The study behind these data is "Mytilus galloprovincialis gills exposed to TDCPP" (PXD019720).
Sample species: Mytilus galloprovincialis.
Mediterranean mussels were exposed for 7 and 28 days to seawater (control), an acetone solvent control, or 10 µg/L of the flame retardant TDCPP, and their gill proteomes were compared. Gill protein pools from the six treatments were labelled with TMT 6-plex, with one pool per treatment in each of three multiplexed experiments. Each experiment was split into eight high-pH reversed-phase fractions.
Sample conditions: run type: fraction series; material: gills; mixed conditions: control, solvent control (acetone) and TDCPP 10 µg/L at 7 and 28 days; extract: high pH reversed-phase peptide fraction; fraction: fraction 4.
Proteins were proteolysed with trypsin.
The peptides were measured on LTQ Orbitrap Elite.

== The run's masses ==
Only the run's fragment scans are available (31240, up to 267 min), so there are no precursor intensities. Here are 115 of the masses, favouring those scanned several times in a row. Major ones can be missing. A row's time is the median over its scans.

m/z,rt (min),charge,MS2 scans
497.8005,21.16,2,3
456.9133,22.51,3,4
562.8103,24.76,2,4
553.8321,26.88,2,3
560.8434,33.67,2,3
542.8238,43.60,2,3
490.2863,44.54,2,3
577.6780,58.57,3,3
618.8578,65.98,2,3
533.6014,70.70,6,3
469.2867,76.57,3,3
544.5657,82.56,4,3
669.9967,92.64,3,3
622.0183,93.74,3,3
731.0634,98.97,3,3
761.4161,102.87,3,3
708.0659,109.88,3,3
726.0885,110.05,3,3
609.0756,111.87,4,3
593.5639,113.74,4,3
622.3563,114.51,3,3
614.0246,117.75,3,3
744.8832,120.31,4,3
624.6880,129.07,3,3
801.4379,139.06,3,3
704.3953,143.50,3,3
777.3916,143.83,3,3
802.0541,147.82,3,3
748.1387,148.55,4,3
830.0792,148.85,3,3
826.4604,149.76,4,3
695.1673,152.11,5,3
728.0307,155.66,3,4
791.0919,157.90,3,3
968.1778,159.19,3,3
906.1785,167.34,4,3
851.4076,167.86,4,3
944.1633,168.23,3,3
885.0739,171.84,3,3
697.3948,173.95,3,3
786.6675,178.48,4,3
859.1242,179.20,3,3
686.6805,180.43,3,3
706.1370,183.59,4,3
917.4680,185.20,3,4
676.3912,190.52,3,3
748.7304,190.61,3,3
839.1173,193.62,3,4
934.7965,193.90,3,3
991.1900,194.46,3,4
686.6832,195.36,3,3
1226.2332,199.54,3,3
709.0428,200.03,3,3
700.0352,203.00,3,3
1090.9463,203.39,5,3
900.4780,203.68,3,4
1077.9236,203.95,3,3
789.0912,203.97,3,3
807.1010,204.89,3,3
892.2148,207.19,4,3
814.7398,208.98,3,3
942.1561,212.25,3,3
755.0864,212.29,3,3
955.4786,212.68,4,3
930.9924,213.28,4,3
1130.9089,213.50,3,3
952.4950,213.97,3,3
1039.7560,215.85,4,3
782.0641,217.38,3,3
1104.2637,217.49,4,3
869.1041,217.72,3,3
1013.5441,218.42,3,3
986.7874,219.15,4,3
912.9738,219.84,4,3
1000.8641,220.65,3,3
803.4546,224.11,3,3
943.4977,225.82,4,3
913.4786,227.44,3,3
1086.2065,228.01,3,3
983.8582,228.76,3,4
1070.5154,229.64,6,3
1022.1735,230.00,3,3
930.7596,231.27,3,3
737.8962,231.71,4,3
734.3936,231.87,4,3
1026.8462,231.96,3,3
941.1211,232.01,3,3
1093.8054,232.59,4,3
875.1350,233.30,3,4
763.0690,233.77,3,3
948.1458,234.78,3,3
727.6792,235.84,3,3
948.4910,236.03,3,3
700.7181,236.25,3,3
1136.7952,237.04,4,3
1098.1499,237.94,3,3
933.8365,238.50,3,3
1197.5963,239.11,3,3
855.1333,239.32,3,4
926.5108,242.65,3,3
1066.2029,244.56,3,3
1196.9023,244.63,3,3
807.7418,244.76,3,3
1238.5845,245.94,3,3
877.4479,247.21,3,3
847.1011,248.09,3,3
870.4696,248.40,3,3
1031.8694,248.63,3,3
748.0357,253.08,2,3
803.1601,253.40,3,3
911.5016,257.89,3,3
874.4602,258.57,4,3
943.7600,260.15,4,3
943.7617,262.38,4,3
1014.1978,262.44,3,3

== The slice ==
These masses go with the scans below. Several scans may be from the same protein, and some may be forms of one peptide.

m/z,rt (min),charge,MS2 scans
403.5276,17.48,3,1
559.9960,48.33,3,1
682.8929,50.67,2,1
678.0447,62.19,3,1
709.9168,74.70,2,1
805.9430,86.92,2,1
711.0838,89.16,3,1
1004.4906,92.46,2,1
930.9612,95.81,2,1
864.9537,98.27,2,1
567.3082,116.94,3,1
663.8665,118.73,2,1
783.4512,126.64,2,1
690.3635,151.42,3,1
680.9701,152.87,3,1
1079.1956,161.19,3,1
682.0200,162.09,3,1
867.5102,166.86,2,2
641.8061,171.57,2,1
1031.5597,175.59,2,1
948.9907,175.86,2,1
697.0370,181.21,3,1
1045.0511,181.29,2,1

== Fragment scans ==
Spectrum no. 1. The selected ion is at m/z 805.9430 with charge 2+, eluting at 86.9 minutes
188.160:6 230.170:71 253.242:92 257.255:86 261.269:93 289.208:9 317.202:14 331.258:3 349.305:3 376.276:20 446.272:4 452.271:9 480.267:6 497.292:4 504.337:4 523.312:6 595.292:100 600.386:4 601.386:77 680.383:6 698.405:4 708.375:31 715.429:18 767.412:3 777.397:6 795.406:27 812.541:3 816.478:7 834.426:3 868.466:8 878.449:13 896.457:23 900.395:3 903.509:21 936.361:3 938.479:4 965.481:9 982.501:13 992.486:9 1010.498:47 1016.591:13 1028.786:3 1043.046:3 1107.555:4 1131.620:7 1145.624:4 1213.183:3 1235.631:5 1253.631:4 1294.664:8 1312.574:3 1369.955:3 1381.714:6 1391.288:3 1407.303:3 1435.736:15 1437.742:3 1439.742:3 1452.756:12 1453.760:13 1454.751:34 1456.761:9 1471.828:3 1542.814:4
Candidates, best first:
* [TMT6plex]-SYDISTNPQK[TMT6plex], probability 0.99
From: Rieske domain-containing protein (MGAL_10B086507, A0A8B6CDT6)
Interpreted peaks: cleaved tag (230.170); a_1 (289.208); b_1 (317.202); y_1 (376.276); a_2 (452.271); b_2 (480.267); y_2 (504.337); b_3 (595.292); y_3 (601.386); a_4 (680.383); y_4-17 (698.405); b_4 (708.375); y_4 (715.429); a_5 (767.412); b_5-18 (777.397); b_5 (795.406); y_5 (816.478); a_6 (868.466); b_6-18 (878.449); b_6 (896.457); y_6 (903.509); a_7 (982.501); b_7-18 (992.486); b_7 (1010.498); y_7 (1016.591); b_8 (1107.555); y_8 (1131.620)

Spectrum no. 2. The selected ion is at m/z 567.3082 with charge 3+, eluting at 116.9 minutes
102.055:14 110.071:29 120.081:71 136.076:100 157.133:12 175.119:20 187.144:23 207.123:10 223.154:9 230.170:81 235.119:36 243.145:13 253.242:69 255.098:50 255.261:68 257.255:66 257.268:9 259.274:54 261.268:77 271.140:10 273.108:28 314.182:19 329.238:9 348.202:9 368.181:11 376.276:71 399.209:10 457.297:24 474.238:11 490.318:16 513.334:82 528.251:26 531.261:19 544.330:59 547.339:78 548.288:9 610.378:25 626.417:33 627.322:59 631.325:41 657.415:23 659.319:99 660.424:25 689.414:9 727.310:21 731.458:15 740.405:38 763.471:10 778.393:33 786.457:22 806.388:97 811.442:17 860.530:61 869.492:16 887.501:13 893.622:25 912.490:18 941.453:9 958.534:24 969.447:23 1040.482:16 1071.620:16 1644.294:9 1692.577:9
Candidates, best first:
* [TMT6plex]-EN[Deamidated]GQFYAIGNK[TMT6plex], probability 0.98
From: Rieske domain-containing protein (MGAL_10B086507, A0A8B6CDT6)
Interpreted peaks: E immonium (102.055); F immonium (120.081); Y immonium (136.076); cleaved tag (230.170); y_1 (376.276); b_2 (474.238); y_2 (490.318); b_3 (531.261); y_3 (547.339); a_4 (631.325); b_4 (659.319); y_4 (660.424); y_5 (731.458); a_5 (778.393); b_5 (806.388); a_6 (941.453); b_6 (969.447); b_7 (1040.482)

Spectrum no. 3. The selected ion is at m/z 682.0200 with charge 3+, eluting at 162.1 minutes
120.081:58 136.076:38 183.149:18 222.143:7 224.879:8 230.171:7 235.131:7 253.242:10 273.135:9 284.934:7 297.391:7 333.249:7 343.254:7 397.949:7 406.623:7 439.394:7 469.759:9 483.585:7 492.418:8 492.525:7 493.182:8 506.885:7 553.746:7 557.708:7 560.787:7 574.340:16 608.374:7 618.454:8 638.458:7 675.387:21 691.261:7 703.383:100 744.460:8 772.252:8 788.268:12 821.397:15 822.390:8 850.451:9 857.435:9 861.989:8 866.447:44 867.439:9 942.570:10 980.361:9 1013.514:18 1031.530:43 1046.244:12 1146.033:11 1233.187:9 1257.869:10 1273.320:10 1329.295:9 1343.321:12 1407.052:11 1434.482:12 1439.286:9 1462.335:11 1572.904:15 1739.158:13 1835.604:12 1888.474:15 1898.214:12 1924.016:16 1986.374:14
Candidates, best first:
* [TMT6plex]-LSSGEYFPIDTEITSR, probability 0.90
From: Uncharacterized protein (MGAL_10B067132, A0A8B6CIF8)
Interpreted peaks: F immonium (120.081); Y immonium (136.076); cleaved tag (230.171); b_1 (343.254); b_4 (574.340); a_5 (675.387); b_5 (703.383); y_7 (821.397); b_6 (866.447); b_7 (1013.514); y_9 (1031.530)

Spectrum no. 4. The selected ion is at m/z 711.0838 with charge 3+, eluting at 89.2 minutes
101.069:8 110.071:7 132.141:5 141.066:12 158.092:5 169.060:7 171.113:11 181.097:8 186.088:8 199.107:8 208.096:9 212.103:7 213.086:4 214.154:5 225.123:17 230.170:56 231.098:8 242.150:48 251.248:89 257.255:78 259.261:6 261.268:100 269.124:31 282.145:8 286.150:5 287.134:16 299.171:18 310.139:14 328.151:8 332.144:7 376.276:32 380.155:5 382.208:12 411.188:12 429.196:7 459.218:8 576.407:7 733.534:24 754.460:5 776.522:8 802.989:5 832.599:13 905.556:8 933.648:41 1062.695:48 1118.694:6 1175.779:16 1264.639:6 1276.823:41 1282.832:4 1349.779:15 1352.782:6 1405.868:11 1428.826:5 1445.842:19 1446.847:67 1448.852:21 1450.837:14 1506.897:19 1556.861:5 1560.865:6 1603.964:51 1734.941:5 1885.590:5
Candidates, best first:
* LQGTQPTETLETVK[TMT6plex]K[TMT6plex], probability 0.99
From: E1 ubiquitin-activating enzyme (MGAL_10B049942, A0A8B6GA17)
Interpreted peaks: Q immonium (101.069); a_2 (214.154); b_2-17 (225.123); cleaved tag (230.170); b_2 (242.150); internal QGT-18 (269.124); b_3-17 (282.145); internal QGT (287.134); b_3 (299.171); internal PTE-18 (310.139); internal PTE (328.151); internal TET (332.144); y_1 (376.276); b_4-18 (382.208); internal PTET (429.196); y_2 (733.534); y_3 (832.599); y_4 (933.648); y_5 (1062.695); y_6 (1175.779); y_7 (1276.823); y_8 (1405.868); y_10 (1603.964)

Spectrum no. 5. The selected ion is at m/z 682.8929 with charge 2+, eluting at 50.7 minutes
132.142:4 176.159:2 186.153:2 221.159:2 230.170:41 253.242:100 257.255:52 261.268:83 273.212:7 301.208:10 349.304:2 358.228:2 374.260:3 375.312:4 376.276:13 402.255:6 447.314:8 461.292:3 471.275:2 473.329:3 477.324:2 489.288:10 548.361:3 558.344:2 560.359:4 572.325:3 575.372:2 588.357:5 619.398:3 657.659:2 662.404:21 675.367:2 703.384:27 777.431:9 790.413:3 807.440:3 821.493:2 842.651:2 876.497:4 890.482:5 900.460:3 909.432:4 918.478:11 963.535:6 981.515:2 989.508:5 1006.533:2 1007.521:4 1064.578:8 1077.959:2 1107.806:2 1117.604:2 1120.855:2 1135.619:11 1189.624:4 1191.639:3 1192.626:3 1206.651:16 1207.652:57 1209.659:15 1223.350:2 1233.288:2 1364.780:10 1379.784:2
Candidates, best first:
* [TMT6plex]-ATSVDSQAK[TMT6plex], probability 0.99
From: Rieske domain-containing protein (MGAL_10B086507, A0A8B6CDT6)
Interpreted peaks: cleaved tag (230.170); a_1 (273.212); b_1 (301.208); a_2 (374.260); y_1 (376.276); b_2 (402.255); y_2 (447.314); a_3 (461.292); b_3-18 (471.275); b_3 (489.288); y_3-17 (558.344); a_4 (560.359); y_3 (575.372); b_4 (588.357); y_4 (662.404); b_5 (703.384); y_5 (777.431); b_6 (790.413); y_6 (876.497); a_7 (890.482); b_7-18 (900.460); b_7 (918.478); y_7 (963.535); b_8 (989.508); y_8 (1064.578); precursor (1364.780)

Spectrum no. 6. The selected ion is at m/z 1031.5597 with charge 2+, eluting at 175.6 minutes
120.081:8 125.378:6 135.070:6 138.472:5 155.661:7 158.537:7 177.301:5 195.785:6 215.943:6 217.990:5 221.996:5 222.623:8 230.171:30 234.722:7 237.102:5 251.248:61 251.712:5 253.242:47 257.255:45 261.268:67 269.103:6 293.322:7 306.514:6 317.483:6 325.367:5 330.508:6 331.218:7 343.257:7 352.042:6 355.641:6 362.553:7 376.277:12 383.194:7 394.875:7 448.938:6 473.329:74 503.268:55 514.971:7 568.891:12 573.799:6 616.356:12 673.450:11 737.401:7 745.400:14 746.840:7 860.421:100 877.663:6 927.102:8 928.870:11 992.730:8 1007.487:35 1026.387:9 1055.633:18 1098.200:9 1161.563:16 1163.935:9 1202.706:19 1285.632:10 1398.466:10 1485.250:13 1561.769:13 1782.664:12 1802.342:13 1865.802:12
Candidates, best first:
* [TMT6plex]-TGDIEDFPGLDSLPK[TMT6plex], probability 0.99
From: Rieske domain-containing protein (MGAL_10B086507, A0A8B6CDT6)
Interpreted peaks: F immonium (120.081); cleaved tag (230.171); b_1 (331.218); y_1 (376.277); internal PGLD (383.194); y_2 (473.329); b_3 (503.268); b_4 (616.356); y_4 (673.450); b_5 (745.400); b_6 (860.421); b_7 (1007.487); y_8 (1055.633); b_9 (1161.563); y_9 (1202.706)

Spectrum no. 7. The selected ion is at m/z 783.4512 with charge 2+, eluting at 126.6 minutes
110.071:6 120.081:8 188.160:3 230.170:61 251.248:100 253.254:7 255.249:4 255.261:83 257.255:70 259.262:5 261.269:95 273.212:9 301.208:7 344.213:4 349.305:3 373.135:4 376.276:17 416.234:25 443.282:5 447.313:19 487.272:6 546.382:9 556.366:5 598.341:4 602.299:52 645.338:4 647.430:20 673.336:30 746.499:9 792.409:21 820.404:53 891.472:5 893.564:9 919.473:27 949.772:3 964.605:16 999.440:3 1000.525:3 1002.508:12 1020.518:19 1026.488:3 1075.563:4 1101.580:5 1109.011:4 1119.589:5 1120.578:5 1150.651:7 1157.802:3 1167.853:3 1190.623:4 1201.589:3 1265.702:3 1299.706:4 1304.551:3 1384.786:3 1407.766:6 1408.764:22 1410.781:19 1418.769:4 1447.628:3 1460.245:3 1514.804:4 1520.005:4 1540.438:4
Candidates, best first:
* [TMT6plex]-ADADAFVTVAK[TMT6plex], probability 0.99
From: E1 ubiquitin-activating enzyme (MGAL_10B049942, A0A8B6GA17)
Interpreted peaks: F immonium (120.081); cleaved tag (230.170); a_1 (273.212); b_1 (301.208); internal DADA (373.135); y_1 (376.276); b_2 (416.234); y_2 (447.313); b_3 (487.272); y_3 (546.382); b_4 (602.299); a_5 (645.338); y_4 (647.430); b_5 (673.336); y_5 (746.499); a_6 (792.409); b_6 (820.404); y_6 (893.564); b_7 (919.473); y_7 (964.605); b_8-18 (1002.508); b_8 (1020.518); b_9-18 (1101.580); b_9 (1119.589); b_10 (1190.623); y_10 (1265.702)

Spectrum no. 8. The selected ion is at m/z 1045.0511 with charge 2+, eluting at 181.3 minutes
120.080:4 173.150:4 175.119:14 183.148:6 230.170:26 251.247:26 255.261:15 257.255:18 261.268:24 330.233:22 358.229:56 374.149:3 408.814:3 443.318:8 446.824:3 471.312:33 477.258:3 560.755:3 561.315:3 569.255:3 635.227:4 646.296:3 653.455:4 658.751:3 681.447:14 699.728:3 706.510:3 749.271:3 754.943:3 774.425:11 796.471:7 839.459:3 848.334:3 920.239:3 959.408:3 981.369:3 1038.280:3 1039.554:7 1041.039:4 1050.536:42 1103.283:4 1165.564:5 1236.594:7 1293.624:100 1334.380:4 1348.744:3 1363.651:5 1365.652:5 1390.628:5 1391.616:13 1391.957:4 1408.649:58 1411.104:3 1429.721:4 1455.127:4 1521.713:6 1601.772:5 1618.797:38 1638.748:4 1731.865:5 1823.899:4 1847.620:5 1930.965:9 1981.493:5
Candidates, best first:
* [TMT6plex]-QLPIN[Deamidated]GADFENVC[Carbamidomethyl]ILR, probability 0.99
From: Rieske domain-containing protein (MGAL_10B086507, A0A8B6CDT6)
Interpreted peaks: F immonium (120.080); y_1 (175.119); cleaved tag (230.170); a_1 (330.233); b_1 (358.229); internal NVC[Carbamidomethyl] (374.149); a_2 (443.318); b_2 (471.312); y_4 (561.315); internal PIN[Deamidated]GAD (569.255); a_4 (653.455); b_4 (681.447); y_6 (774.425); b_5 (796.471); b_8 (1039.554); y_8 (1050.536); y_9 (1165.564); y_10 (1236.594); y_11 (1293.624); y_12-18 (1390.628); y_12-17 (1391.616); y_12 (1408.649); b_11 (1429.721); y_13 (1521.713); y_14-17 (1601.772); y_14 (1618.797); y_15 (1731.865)

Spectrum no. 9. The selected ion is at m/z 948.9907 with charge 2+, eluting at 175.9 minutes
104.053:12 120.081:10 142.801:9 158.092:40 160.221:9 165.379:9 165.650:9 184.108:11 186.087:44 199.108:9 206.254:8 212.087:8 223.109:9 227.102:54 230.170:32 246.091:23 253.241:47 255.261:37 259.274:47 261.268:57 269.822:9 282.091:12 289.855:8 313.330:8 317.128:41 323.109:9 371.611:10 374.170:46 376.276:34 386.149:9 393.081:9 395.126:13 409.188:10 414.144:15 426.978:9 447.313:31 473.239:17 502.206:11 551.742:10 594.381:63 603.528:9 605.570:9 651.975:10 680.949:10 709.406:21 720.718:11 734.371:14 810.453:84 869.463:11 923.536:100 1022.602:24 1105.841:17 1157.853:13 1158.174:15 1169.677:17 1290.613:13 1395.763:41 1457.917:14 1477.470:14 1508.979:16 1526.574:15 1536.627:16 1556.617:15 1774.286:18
Candidates, best first:
* NAMNAPEFVLTDFAK[TMT6plex], probability 0.99
From: E1 ubiquitin-activating enzyme (MGAL_10B049942, A0A8B6GA17)
Interpreted peaks: M immonium (104.053); F immonium (120.081); a_2 (158.092); b_2 (186.087); internal PE-28 (199.108); internal PE (227.102); cleaved tag (230.170); internal MN (246.091); b_3 (317.128); internal PEF (374.170); y_1 (376.276); b_4-17 (414.144); y_2 (447.313); internal PEFV (473.239); b_5 (502.206); y_3 (594.381); y_4 (709.406); y_5 (810.453); y_6 (923.536); y_7 (1022.602); y_8 (1169.677); y_10 (1395.763)

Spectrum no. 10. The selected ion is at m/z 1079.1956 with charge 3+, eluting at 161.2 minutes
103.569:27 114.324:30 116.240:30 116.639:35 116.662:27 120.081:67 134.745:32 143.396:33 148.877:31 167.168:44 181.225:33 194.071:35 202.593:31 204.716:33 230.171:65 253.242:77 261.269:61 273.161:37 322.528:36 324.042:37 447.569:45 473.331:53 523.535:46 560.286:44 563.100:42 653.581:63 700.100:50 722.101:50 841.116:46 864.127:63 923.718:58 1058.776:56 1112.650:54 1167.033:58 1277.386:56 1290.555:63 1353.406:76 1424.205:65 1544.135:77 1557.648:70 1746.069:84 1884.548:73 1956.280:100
Candidates, best first: unidentified

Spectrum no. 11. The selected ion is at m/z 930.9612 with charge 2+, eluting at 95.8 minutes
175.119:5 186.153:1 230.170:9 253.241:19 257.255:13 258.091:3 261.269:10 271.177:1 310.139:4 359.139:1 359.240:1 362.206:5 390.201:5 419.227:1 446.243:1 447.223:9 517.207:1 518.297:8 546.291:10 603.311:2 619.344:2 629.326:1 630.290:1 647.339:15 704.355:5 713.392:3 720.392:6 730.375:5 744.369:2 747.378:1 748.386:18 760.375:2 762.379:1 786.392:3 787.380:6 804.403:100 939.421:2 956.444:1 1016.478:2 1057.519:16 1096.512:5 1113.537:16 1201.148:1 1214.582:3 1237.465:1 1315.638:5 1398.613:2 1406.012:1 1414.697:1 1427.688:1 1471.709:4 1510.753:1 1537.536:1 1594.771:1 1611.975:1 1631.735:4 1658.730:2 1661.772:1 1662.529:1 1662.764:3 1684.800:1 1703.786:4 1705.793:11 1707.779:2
Candidates, best first:
* [TMT6plex]-C[Carbamidomethyl]GVTTPPDPC[Carbamidomethyl]TSALR, probability 0.99
From: Uncharacterized protein (MGAL_10B067132, A0A8B6CIF8)
Interpreted peaks: y_1 (175.119); cleaved tag (230.170); internal PC[Carbamidomethyl] (258.091); y_2-17 (271.177); internal PPD (310.139); internal PC[Carbamidomethyl]T (359.139); y_3 (359.240); a_1 (362.206); b_1 (390.201); a_2 (419.227); b_2 (447.223); internal PC[Carbamidomethyl]TSA (517.207); a_3 (518.297); b_3 (546.291); a_4 (619.344); b_4-18 (629.326); internal PC[Carbamidomethyl]TSAL (630.290); b_4 (647.339); a_5 (720.392); b_5-18 (730.375); b_5 (748.386); y_7-18 (786.392); y_7-17 (787.380); y_7 (804.403); y_9 (1016.478); b_8 (1057.519); y_10-17 (1096.512); y_10 (1113.537); y_11 (1214.582); y_12 (1315.638); y_13 (1414.697); y_14 (1471.709)

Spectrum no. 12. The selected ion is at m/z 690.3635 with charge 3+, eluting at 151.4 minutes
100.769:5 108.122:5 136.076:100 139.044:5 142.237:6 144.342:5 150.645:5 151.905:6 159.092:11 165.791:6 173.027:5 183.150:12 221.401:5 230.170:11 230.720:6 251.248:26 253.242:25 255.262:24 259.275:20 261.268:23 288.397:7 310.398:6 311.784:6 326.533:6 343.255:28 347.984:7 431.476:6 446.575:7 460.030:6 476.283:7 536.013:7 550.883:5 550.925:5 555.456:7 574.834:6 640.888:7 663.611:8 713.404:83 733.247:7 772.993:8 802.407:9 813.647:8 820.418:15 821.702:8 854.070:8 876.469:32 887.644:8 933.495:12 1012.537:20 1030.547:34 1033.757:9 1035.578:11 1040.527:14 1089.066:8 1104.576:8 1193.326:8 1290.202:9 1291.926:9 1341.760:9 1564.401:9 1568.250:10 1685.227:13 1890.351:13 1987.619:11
Candidates, best first:
* [TMT6plex]-LPTGDYYPINTEITSR, probability 0.90
From: a variant or close relative of Uncharacterized protein (MGAL_10B067132, A0A8B6CIF8)
Interpreted peaks: Y immonium (136.076); cleaved tag (230.170); b_1 (343.255); y_4 (476.283); b_5 (713.404); y_7-18 (802.407); y_7 (820.418); b_6 (876.469); y_8 (933.495); y_9-18 (1012.537); y_9 (1030.547)

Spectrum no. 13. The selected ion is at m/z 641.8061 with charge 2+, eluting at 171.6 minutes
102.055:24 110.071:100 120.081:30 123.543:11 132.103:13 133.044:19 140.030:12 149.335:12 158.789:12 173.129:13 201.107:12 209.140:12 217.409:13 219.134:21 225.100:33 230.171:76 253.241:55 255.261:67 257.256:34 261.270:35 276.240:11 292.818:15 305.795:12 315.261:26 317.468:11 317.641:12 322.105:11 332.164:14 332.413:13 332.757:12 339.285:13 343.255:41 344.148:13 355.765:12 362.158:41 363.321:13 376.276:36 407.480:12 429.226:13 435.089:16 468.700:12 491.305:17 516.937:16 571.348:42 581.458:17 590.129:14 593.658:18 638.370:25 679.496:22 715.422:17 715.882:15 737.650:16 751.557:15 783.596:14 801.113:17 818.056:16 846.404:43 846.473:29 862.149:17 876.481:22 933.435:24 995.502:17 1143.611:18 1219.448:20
Candidates, best first:
* [TMT6plex]-IPMC[Carbamidomethyl]DSMSL, probability 0.80
* other, probability 0.20
From: Uncharacterized protein (MGAL_10B067132, A0A8B6CIF8), if the peptide is right
Interpreted peaks: y_1 (132.103); C(cam) immonium (133.044); y_2 (219.134); cleaved tag (230.171); a_1 (315.261); y_3-18 (332.164); b_1 (343.255); b_3 (571.348); b_5 (846.404); b_6 (933.435)

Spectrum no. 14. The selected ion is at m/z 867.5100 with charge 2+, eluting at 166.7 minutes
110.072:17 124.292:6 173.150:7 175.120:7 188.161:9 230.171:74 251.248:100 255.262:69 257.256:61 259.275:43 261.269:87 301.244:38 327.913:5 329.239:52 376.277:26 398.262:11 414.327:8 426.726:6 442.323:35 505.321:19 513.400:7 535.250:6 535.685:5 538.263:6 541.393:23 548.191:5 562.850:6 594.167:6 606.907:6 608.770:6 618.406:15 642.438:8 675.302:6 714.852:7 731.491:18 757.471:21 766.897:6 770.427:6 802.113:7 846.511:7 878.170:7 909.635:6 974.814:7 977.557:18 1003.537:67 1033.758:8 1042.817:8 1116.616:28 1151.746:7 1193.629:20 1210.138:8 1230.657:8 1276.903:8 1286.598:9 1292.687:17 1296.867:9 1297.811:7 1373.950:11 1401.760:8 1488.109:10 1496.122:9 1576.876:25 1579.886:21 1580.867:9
Candidates, best first:
* [TMT6plex]-VIVTDMDIIEK[TMT6plex], probability 0.99
From: E1 ubiquitin-activating enzyme (MGAL_10B049942, A0A8B6GA17)
Interpreted peaks: cleaved tag (230.171); a_1 (301.244); b_1 (329.239); y_1 (376.277); a_2 (414.327); b_2 (442.323); y_2 (505.321); a_3 (513.400); b_3 (541.393); y_3 (618.406); b_4 (642.438); y_4 (731.491); b_5 (757.471); y_5 (846.511); y_6 (977.557); b_7 (1003.537); b_8 (1116.616); y_8 (1193.629); y_9 (1292.687)

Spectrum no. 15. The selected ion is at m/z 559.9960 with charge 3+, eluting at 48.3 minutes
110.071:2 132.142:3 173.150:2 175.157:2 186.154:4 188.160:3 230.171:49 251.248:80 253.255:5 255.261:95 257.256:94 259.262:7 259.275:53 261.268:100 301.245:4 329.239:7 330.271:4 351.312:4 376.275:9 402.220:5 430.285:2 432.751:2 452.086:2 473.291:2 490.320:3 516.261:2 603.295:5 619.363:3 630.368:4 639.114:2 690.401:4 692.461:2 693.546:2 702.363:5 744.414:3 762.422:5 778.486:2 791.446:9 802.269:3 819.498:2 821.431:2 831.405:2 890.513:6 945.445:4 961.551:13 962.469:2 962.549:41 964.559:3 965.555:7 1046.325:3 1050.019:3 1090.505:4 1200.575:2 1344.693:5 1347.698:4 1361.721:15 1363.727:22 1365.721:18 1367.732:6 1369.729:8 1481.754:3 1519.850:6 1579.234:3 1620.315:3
Candidates, best first:
* [TMT6plex]-GDNSVENK[TMT6plex]K[TMT6plex], probability 0.90
From: Rieske domain-containing protein (MGAL_10B086507, A0A8B6CDT6)
Interpreted peaks: cleaved tag (230.171); y_1 (376.275); b_2 (402.220); b_3 (516.261); b_4 (603.295); y_7-17(2+) (630.368); b_5 (702.363); b_6 (831.405); b_7 (945.445)

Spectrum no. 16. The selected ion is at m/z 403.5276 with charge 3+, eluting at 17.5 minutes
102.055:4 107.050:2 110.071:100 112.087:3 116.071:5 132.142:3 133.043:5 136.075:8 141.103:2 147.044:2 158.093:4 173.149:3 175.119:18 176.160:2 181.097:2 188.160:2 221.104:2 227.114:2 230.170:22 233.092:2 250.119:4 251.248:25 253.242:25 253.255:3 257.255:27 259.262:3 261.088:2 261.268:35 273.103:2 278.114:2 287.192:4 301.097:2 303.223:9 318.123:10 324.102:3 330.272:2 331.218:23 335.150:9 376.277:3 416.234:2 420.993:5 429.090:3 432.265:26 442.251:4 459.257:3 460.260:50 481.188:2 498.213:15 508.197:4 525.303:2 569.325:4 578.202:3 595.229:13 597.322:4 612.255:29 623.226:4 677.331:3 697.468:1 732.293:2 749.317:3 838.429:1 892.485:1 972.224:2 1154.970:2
Candidates, best first:
* [TMT6plex]-TEHNYC[Carbamidomethyl]R, probability 0.99
From: Uncharacterized protein (MGAL_10B067132, A0A8B6CIF8)
Interpreted peaks: E immonium (102.055); H immonium (110.071); R-17 immonium (112.087); C(cam) immonium (133.043); Y immonium (136.075); y_1-17 (158.093); y_1 (175.119); cleaved tag (230.170); internal NY-28 (250.119); internal NY (278.114); a_1 (303.223); y_2-17 (318.123); internal YC[Carbamidomethyl] (324.102); b_1 (331.218); y_2 (335.150); a_2 (432.265); b_2-18 (442.251); b_2 (460.260); y_3-17 (481.188); y_3 (498.213); a_3 (569.325); y_4-17 (595.229); b_3 (597.322); y_4 (612.255); y_5-17 (732.293); y_5 (749.317)

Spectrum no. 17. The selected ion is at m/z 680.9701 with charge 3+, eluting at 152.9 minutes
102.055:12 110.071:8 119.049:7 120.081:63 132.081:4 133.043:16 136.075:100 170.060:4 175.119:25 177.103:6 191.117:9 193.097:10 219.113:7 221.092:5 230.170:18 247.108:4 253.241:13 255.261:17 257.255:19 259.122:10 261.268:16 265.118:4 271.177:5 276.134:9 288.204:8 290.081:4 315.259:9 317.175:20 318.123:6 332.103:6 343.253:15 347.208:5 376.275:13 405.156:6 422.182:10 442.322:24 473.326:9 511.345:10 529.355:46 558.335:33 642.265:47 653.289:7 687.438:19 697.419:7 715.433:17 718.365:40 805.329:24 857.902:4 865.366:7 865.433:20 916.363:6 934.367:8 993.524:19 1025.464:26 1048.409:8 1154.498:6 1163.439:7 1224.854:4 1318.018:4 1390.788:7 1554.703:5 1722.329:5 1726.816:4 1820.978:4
Candidates, best first:
* FAGVEYGYEC[Carbamidomethyl]FC[Carbamidomethyl]GNVLR, probability 0.99
From: Uncharacterized protein (MGAL_10B067132, A0A8B6CIF8)
Interpreted peaks: E immonium (102.055); F immonium (120.081); C(cam) immonium (133.043); Y immonium (136.075); y_1 (175.119); a_2 (191.117); b_2 (219.113); y_2-17 (271.177); b_3 (276.134); y_2 (288.204); internal C[Carbamidomethyl]GN (332.103); y_5 (558.335); y_6 (718.365); y_7 (865.433); y_8 (1025.464); y_9 (1154.498)

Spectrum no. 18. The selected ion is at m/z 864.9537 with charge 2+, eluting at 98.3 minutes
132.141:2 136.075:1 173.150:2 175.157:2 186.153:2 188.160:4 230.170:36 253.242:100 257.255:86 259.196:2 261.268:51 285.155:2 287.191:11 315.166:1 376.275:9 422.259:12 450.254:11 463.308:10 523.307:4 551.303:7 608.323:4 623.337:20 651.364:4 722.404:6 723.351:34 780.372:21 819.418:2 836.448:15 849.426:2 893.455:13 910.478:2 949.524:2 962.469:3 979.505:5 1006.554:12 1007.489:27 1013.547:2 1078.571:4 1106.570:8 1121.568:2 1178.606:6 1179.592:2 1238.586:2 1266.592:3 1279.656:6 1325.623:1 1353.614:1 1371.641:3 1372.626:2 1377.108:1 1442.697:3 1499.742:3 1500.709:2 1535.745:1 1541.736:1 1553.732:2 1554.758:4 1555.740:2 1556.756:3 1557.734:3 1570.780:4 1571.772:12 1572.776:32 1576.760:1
Candidates, best first:
* [TMT6plex]-GYTGDGINVC[Carbamidomethyl]SK[TMT6plex], probability 0.99
From: Uncharacterized protein (MGAL_10B067132, A0A8B6CIF8)
Interpreted peaks: Y immonium (136.075); cleaved tag (230.170); a_1 (259.196); internal GIN (285.155); b_1 (287.191); y_1 (376.275); a_2 (422.259); b_2 (450.254); y_2 (463.308); a_3 (523.307); b_3 (551.303); b_4 (608.323); y_3 (623.337); y_4 (722.404); b_5 (723.351); b_6 (780.372); y_5-17 (819.418); y_5 (836.448); b_7 (893.455); y_6 (949.524); a_8 (979.505); y_7 (1006.554); b_8 (1007.489); a_9 (1078.571); b_9 (1106.570); y_8 (1121.568); y_9 (1178.606); b_10 (1266.592); y_10 (1279.656); b_11 (1353.614); y_11 (1442.697)

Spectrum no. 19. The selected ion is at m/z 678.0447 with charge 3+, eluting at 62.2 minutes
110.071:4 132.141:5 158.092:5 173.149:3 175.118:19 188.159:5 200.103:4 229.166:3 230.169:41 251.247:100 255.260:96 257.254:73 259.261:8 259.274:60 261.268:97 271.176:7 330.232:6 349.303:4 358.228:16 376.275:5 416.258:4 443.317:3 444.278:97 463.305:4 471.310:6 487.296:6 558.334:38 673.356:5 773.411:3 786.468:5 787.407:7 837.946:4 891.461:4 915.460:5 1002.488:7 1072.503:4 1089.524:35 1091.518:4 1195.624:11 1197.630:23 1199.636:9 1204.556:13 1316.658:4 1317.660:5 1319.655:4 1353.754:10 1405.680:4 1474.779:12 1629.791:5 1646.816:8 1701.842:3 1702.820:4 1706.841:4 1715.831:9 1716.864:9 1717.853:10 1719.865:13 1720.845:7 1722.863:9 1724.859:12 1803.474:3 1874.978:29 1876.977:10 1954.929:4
Candidates, best first:
* [TMT6plex]-QIK[TMT6plex]DSSQNDAAQIR, probability 0.99
From: Protocadherin Fat 4 (MGAL_10B068602, A0A8B6FW24)
Interpreted peaks: y_1-17 (158.092); y_1 (175.118); cleaved tag (230.169); y_2-17 (271.176); a_1 (330.232); b_1 (358.228); y_3 (416.258); a_2 (443.317); b_2 (471.310); y_4 (487.296); y_5 (558.334); y_6 (673.356); b_10(2+) (773.411); y_7 (787.407); y_13(2+) (837.946); y_8 (915.460); y_9 (1002.488); y_10-17 (1072.503); y_10 (1089.524); y_11 (1204.556); b_9 (1474.779)

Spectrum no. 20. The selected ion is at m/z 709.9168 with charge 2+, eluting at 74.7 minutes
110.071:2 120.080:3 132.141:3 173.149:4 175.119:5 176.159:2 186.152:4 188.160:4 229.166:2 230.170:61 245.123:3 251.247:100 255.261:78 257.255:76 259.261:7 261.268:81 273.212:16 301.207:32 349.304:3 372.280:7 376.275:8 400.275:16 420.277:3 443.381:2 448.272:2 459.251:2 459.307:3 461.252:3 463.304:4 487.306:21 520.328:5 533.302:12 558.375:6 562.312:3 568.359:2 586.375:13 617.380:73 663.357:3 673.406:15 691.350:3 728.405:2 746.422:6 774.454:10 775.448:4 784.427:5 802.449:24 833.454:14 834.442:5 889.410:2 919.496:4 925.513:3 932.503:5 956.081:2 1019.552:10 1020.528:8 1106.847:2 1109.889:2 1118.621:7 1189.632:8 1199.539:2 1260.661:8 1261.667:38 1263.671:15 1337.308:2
Candidates, best first:
* [TMT6plex]-AVSVSEPGSK[TMT6plex], probability 0.99
From: Uncharacterized protein (MGAL_10B002526, A0A8B6EYP9)
Interpreted peaks: cleaved tag (230.170); a_1 (273.212); b_1 (301.207); a_2 (372.280); y_1 (376.275); b_2 (400.275); a_3 (459.307); y_2 (463.304); b_3 (487.306); y_3 (520.328); b_4-18 (568.359); b_4 (586.375); y_4 (617.380); b_5 (673.406); y_5-18 (728.405); y_5 (746.422); a_6 (774.454); b_6 (802.449); y_6 (833.454); y_8 (1019.552); y_9 (1118.621)

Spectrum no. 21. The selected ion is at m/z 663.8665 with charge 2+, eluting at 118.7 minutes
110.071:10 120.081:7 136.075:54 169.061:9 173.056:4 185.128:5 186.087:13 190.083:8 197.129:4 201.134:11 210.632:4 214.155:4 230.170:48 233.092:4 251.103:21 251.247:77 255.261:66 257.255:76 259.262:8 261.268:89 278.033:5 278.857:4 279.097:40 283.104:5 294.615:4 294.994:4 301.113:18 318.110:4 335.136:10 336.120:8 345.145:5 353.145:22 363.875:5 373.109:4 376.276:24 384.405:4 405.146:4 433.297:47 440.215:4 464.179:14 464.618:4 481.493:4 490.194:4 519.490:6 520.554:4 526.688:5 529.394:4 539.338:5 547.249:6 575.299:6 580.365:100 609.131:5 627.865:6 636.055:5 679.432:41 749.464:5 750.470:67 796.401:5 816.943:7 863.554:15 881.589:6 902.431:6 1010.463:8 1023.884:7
Candidates, best first:
* YDGQIAVFGK[TMT6plex], probability 0.99
From: E1 ubiquitin-activating enzyme (MGAL_10B049942, A0A8B6GA17)
Interpreted peaks: F immonium (120.081); Y immonium (136.075); internal DG (173.056); internal IA (185.128); internal GQ (186.087); cleaved tag (230.170); a_2 (251.103); b_2 (279.097); internal DGQ (301.113); b_3-18 (318.110); b_3 (336.120); y_1 (376.276); y_2 (433.297); b_4 (464.179); y_3 (580.365); y_4 (679.432); y_5 (750.470); y_6 (863.554)

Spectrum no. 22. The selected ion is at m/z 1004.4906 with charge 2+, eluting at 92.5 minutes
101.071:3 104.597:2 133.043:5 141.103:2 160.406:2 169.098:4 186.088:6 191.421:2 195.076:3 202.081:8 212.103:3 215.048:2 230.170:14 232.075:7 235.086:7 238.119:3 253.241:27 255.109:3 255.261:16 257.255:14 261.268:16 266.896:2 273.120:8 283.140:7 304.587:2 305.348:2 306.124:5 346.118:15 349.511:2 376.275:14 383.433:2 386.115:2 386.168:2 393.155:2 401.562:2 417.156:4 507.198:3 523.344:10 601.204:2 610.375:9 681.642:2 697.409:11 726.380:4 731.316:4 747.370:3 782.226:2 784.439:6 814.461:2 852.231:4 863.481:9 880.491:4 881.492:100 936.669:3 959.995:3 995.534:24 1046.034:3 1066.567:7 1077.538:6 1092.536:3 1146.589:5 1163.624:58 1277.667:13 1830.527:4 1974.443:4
Candidates, best first:
* NSAC[Carbamidomethyl]GQLNPANPSSSFK[TMT6plex], probability 0.99
From: Uncharacterized protein (MGAL_10B067132, A0A8B6CIF8)
Interpreted peaks: Q immonium (101.071); C(cam) immonium (133.043); internal PA-28 (141.103); internal PA (169.098); internal GQ (186.088); b_2 (202.081); internal NP (212.103); cleaved tag (230.170); internal AC[Carbamidomethyl] (232.075); b_3-18 (255.109); b_3 (273.120); internal NPA (283.140); internal C[Carbamidomethyl]GQ (346.118); y_1 (376.275); internal NPSS (386.168); internal AC[Carbamidomethyl]GQ (417.156); y_2 (523.344); b_6-17 (601.204); y_3 (610.375); y_4 (697.409); b_7 (731.316); y_5 (784.439); y_6-18 (863.481); y_6 (881.492); y_7 (995.534); y_8 (1066.567); y_9-17 (1146.589); y_9 (1163.624); y_10 (1277.667)

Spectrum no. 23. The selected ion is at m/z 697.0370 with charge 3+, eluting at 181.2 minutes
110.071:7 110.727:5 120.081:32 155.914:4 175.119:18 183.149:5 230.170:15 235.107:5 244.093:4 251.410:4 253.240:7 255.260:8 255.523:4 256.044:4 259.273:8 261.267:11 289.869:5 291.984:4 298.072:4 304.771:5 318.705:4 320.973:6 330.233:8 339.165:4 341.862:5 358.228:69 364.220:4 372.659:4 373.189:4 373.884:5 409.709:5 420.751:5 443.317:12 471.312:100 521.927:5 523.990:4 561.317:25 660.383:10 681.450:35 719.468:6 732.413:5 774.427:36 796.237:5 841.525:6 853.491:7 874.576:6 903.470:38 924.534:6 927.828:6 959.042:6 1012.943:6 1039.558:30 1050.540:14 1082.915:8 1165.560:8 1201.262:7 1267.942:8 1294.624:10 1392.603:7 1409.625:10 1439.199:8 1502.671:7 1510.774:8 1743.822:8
The same neutral mass as scan 8, in a different charge state and at about the same time. The peaks in common include that scan's b_2, b_4, b_8, y_1, y_4, y_6, y_8 and y_9.
Candidates, best first:
* [TMT6plex]-QLPIN[Deamidated]GADFENVC[Carbamidomethyl]ILR, probability 0.90
From: Rieske domain-containing protein (MGAL_10B086507, A0A8B6CDT6)
Interpreted peaks: F immonium (120.081); y_1 (175.119); cleaved tag (230.170); internal EN (244.093); a_1 (330.233); b_1 (358.228); internal VC[Carbamidomethyl]I (373.189); a_2 (443.317); b_2 (471.312); y_4 (561.317); y_5 (660.383); b_4 (681.450); y_6 (774.427); b_6 (853.491); y_7 (903.470); b_7 (924.534); b_8 (1039.558); y_8 (1050.540); y_9 (1165.560); b_12-18 (1510.774)

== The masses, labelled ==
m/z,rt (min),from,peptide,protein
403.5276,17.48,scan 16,[TMT6plex]-TEHNYC[Carbamidomethyl]R,Uncharacterized protein (A0A8B6CIF8)
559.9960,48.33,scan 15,[TMT6plex]-GDNSVENK[TMT6plex]K[TMT6plex],Rieske domain-containing protein (A0A8B6CDT6)
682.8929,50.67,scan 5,[TMT6plex]-ATSVDSQAK[TMT6plex],Rieske domain-containing protein (A0A8B6CDT6)
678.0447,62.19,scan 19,[TMT6plex]-QIK[TMT6plex]DSSQNDAAQIR,Protocadherin Fat 4 (A0A8B6FW24)
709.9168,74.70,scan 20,[TMT6plex]-AVSVSEPGSK[TMT6plex],Uncharacterized protein (A0A8B6EYP9)
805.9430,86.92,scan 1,[TMT6plex]-SYDISTNPQK[TMT6plex],Rieske domain-containing protein (A0A8B6CDT6)
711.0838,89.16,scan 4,LQGTQPTETLETVK[TMT6plex]K[TMT6plex],E1 ubiquitin-activating enzyme (A0A8B6GA17)
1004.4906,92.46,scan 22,NSAC[Carbamidomethyl]GQLNPANPSSSFK[TMT6plex],Uncharacterized protein (A0A8B6CIF8)
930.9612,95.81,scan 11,[TMT6plex]-C[Carbamidomethyl]GVTTPPDPC[Carbamidomethyl]TSALR,Uncharacterized protein (A0A8B6CIF8)
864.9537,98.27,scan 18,[TMT6plex]-GYTGDGINVC[Carbamidomethyl]SK[TMT6plex],Uncharacterized protein (A0A8B6CIF8)
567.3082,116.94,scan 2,[TMT6plex]-EN[Deamidated]GQFYAIGNK[TMT6plex],Rieske domain-containing protein (A0A8B6CDT6)
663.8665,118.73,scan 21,YDGQIAVFGK[TMT6plex],E1 ubiquitin-activating enzyme (A0A8B6GA17)
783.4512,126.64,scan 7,[TMT6plex]-ADADAFVTVAK[TMT6plex],E1 ubiquitin-activating enzyme (A0A8B6GA17)
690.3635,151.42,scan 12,[TMT6plex]-LPTGDYYPINTEITSR,a variant or close relative of Uncharacterized protein (A0A8B6CIF8)
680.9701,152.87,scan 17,FAGVEYGYEC[Carbamidomethyl]FC[Carbamidomethyl]GNVLR,Uncharacterized protein (A0A8B6CIF8)
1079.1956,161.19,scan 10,no label,-
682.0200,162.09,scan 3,[TMT6plex]-LSSGEYFPIDTEITSR,Uncharacterized protein (A0A8B6CIF8)
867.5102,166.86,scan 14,[TMT6plex]-VIVTDMDIIEK[TMT6plex],E1 ubiquitin-activating enzyme (A0A8B6GA17)
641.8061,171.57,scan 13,[TMT6plex]-IPMC[Carbamidomethyl]DSMSL (uncertain),"Uncharacterized protein (A0A8B6CIF8), if the peptide is right"
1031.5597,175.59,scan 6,[TMT6plex]-TGDIEDFPGLDSLPK[TMT6plex],Rieske domain-containing protein (A0A8B6CDT6)
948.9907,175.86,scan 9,NAMNAPEFVLTDFAK[TMT6plex],E1 ubiquitin-activating enzyme (A0A8B6GA17)
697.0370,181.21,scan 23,[TMT6plex]-QLPIN[Deamidated]GADFENVC[Carbamidomethyl]ILR,Rieske domain-containing protein (A0A8B6CDT6)
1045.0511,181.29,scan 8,[TMT6plex]-QLPIN[Deamidated]GADFENVC[Carbamidomethyl]ILR,Rieske domain-containing protein (A0A8B6CDT6)

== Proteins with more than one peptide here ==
- Scans 1, 2, 5, 6, 8, 15 and 23: 6 peptides of Rieske domain-containing protein (MGAL_10B086507, A0A8B6CDT6). These scans cover residues 8-17, 66-74, 426-436, 467-481, 593-601 and 626-641 of its 939 residues.
- Scans 3, 11, 12, 16, 17, 18 and 22: 7 peptides of Uncharacterized protein (MGAL_10B067132, A0A8B6CIF8) or of its close relatives. Scan 13 may belong here too.
- Scans 4, 7, 9, 14 and 21: 5 peptides of E1 ubiquitin-activating enzyme (MGAL_10B049942, A0A8B6GA17). These scans cover residues 298-312, 343-353, 441-450, 489-499 and 668-682 of its 1045 residues.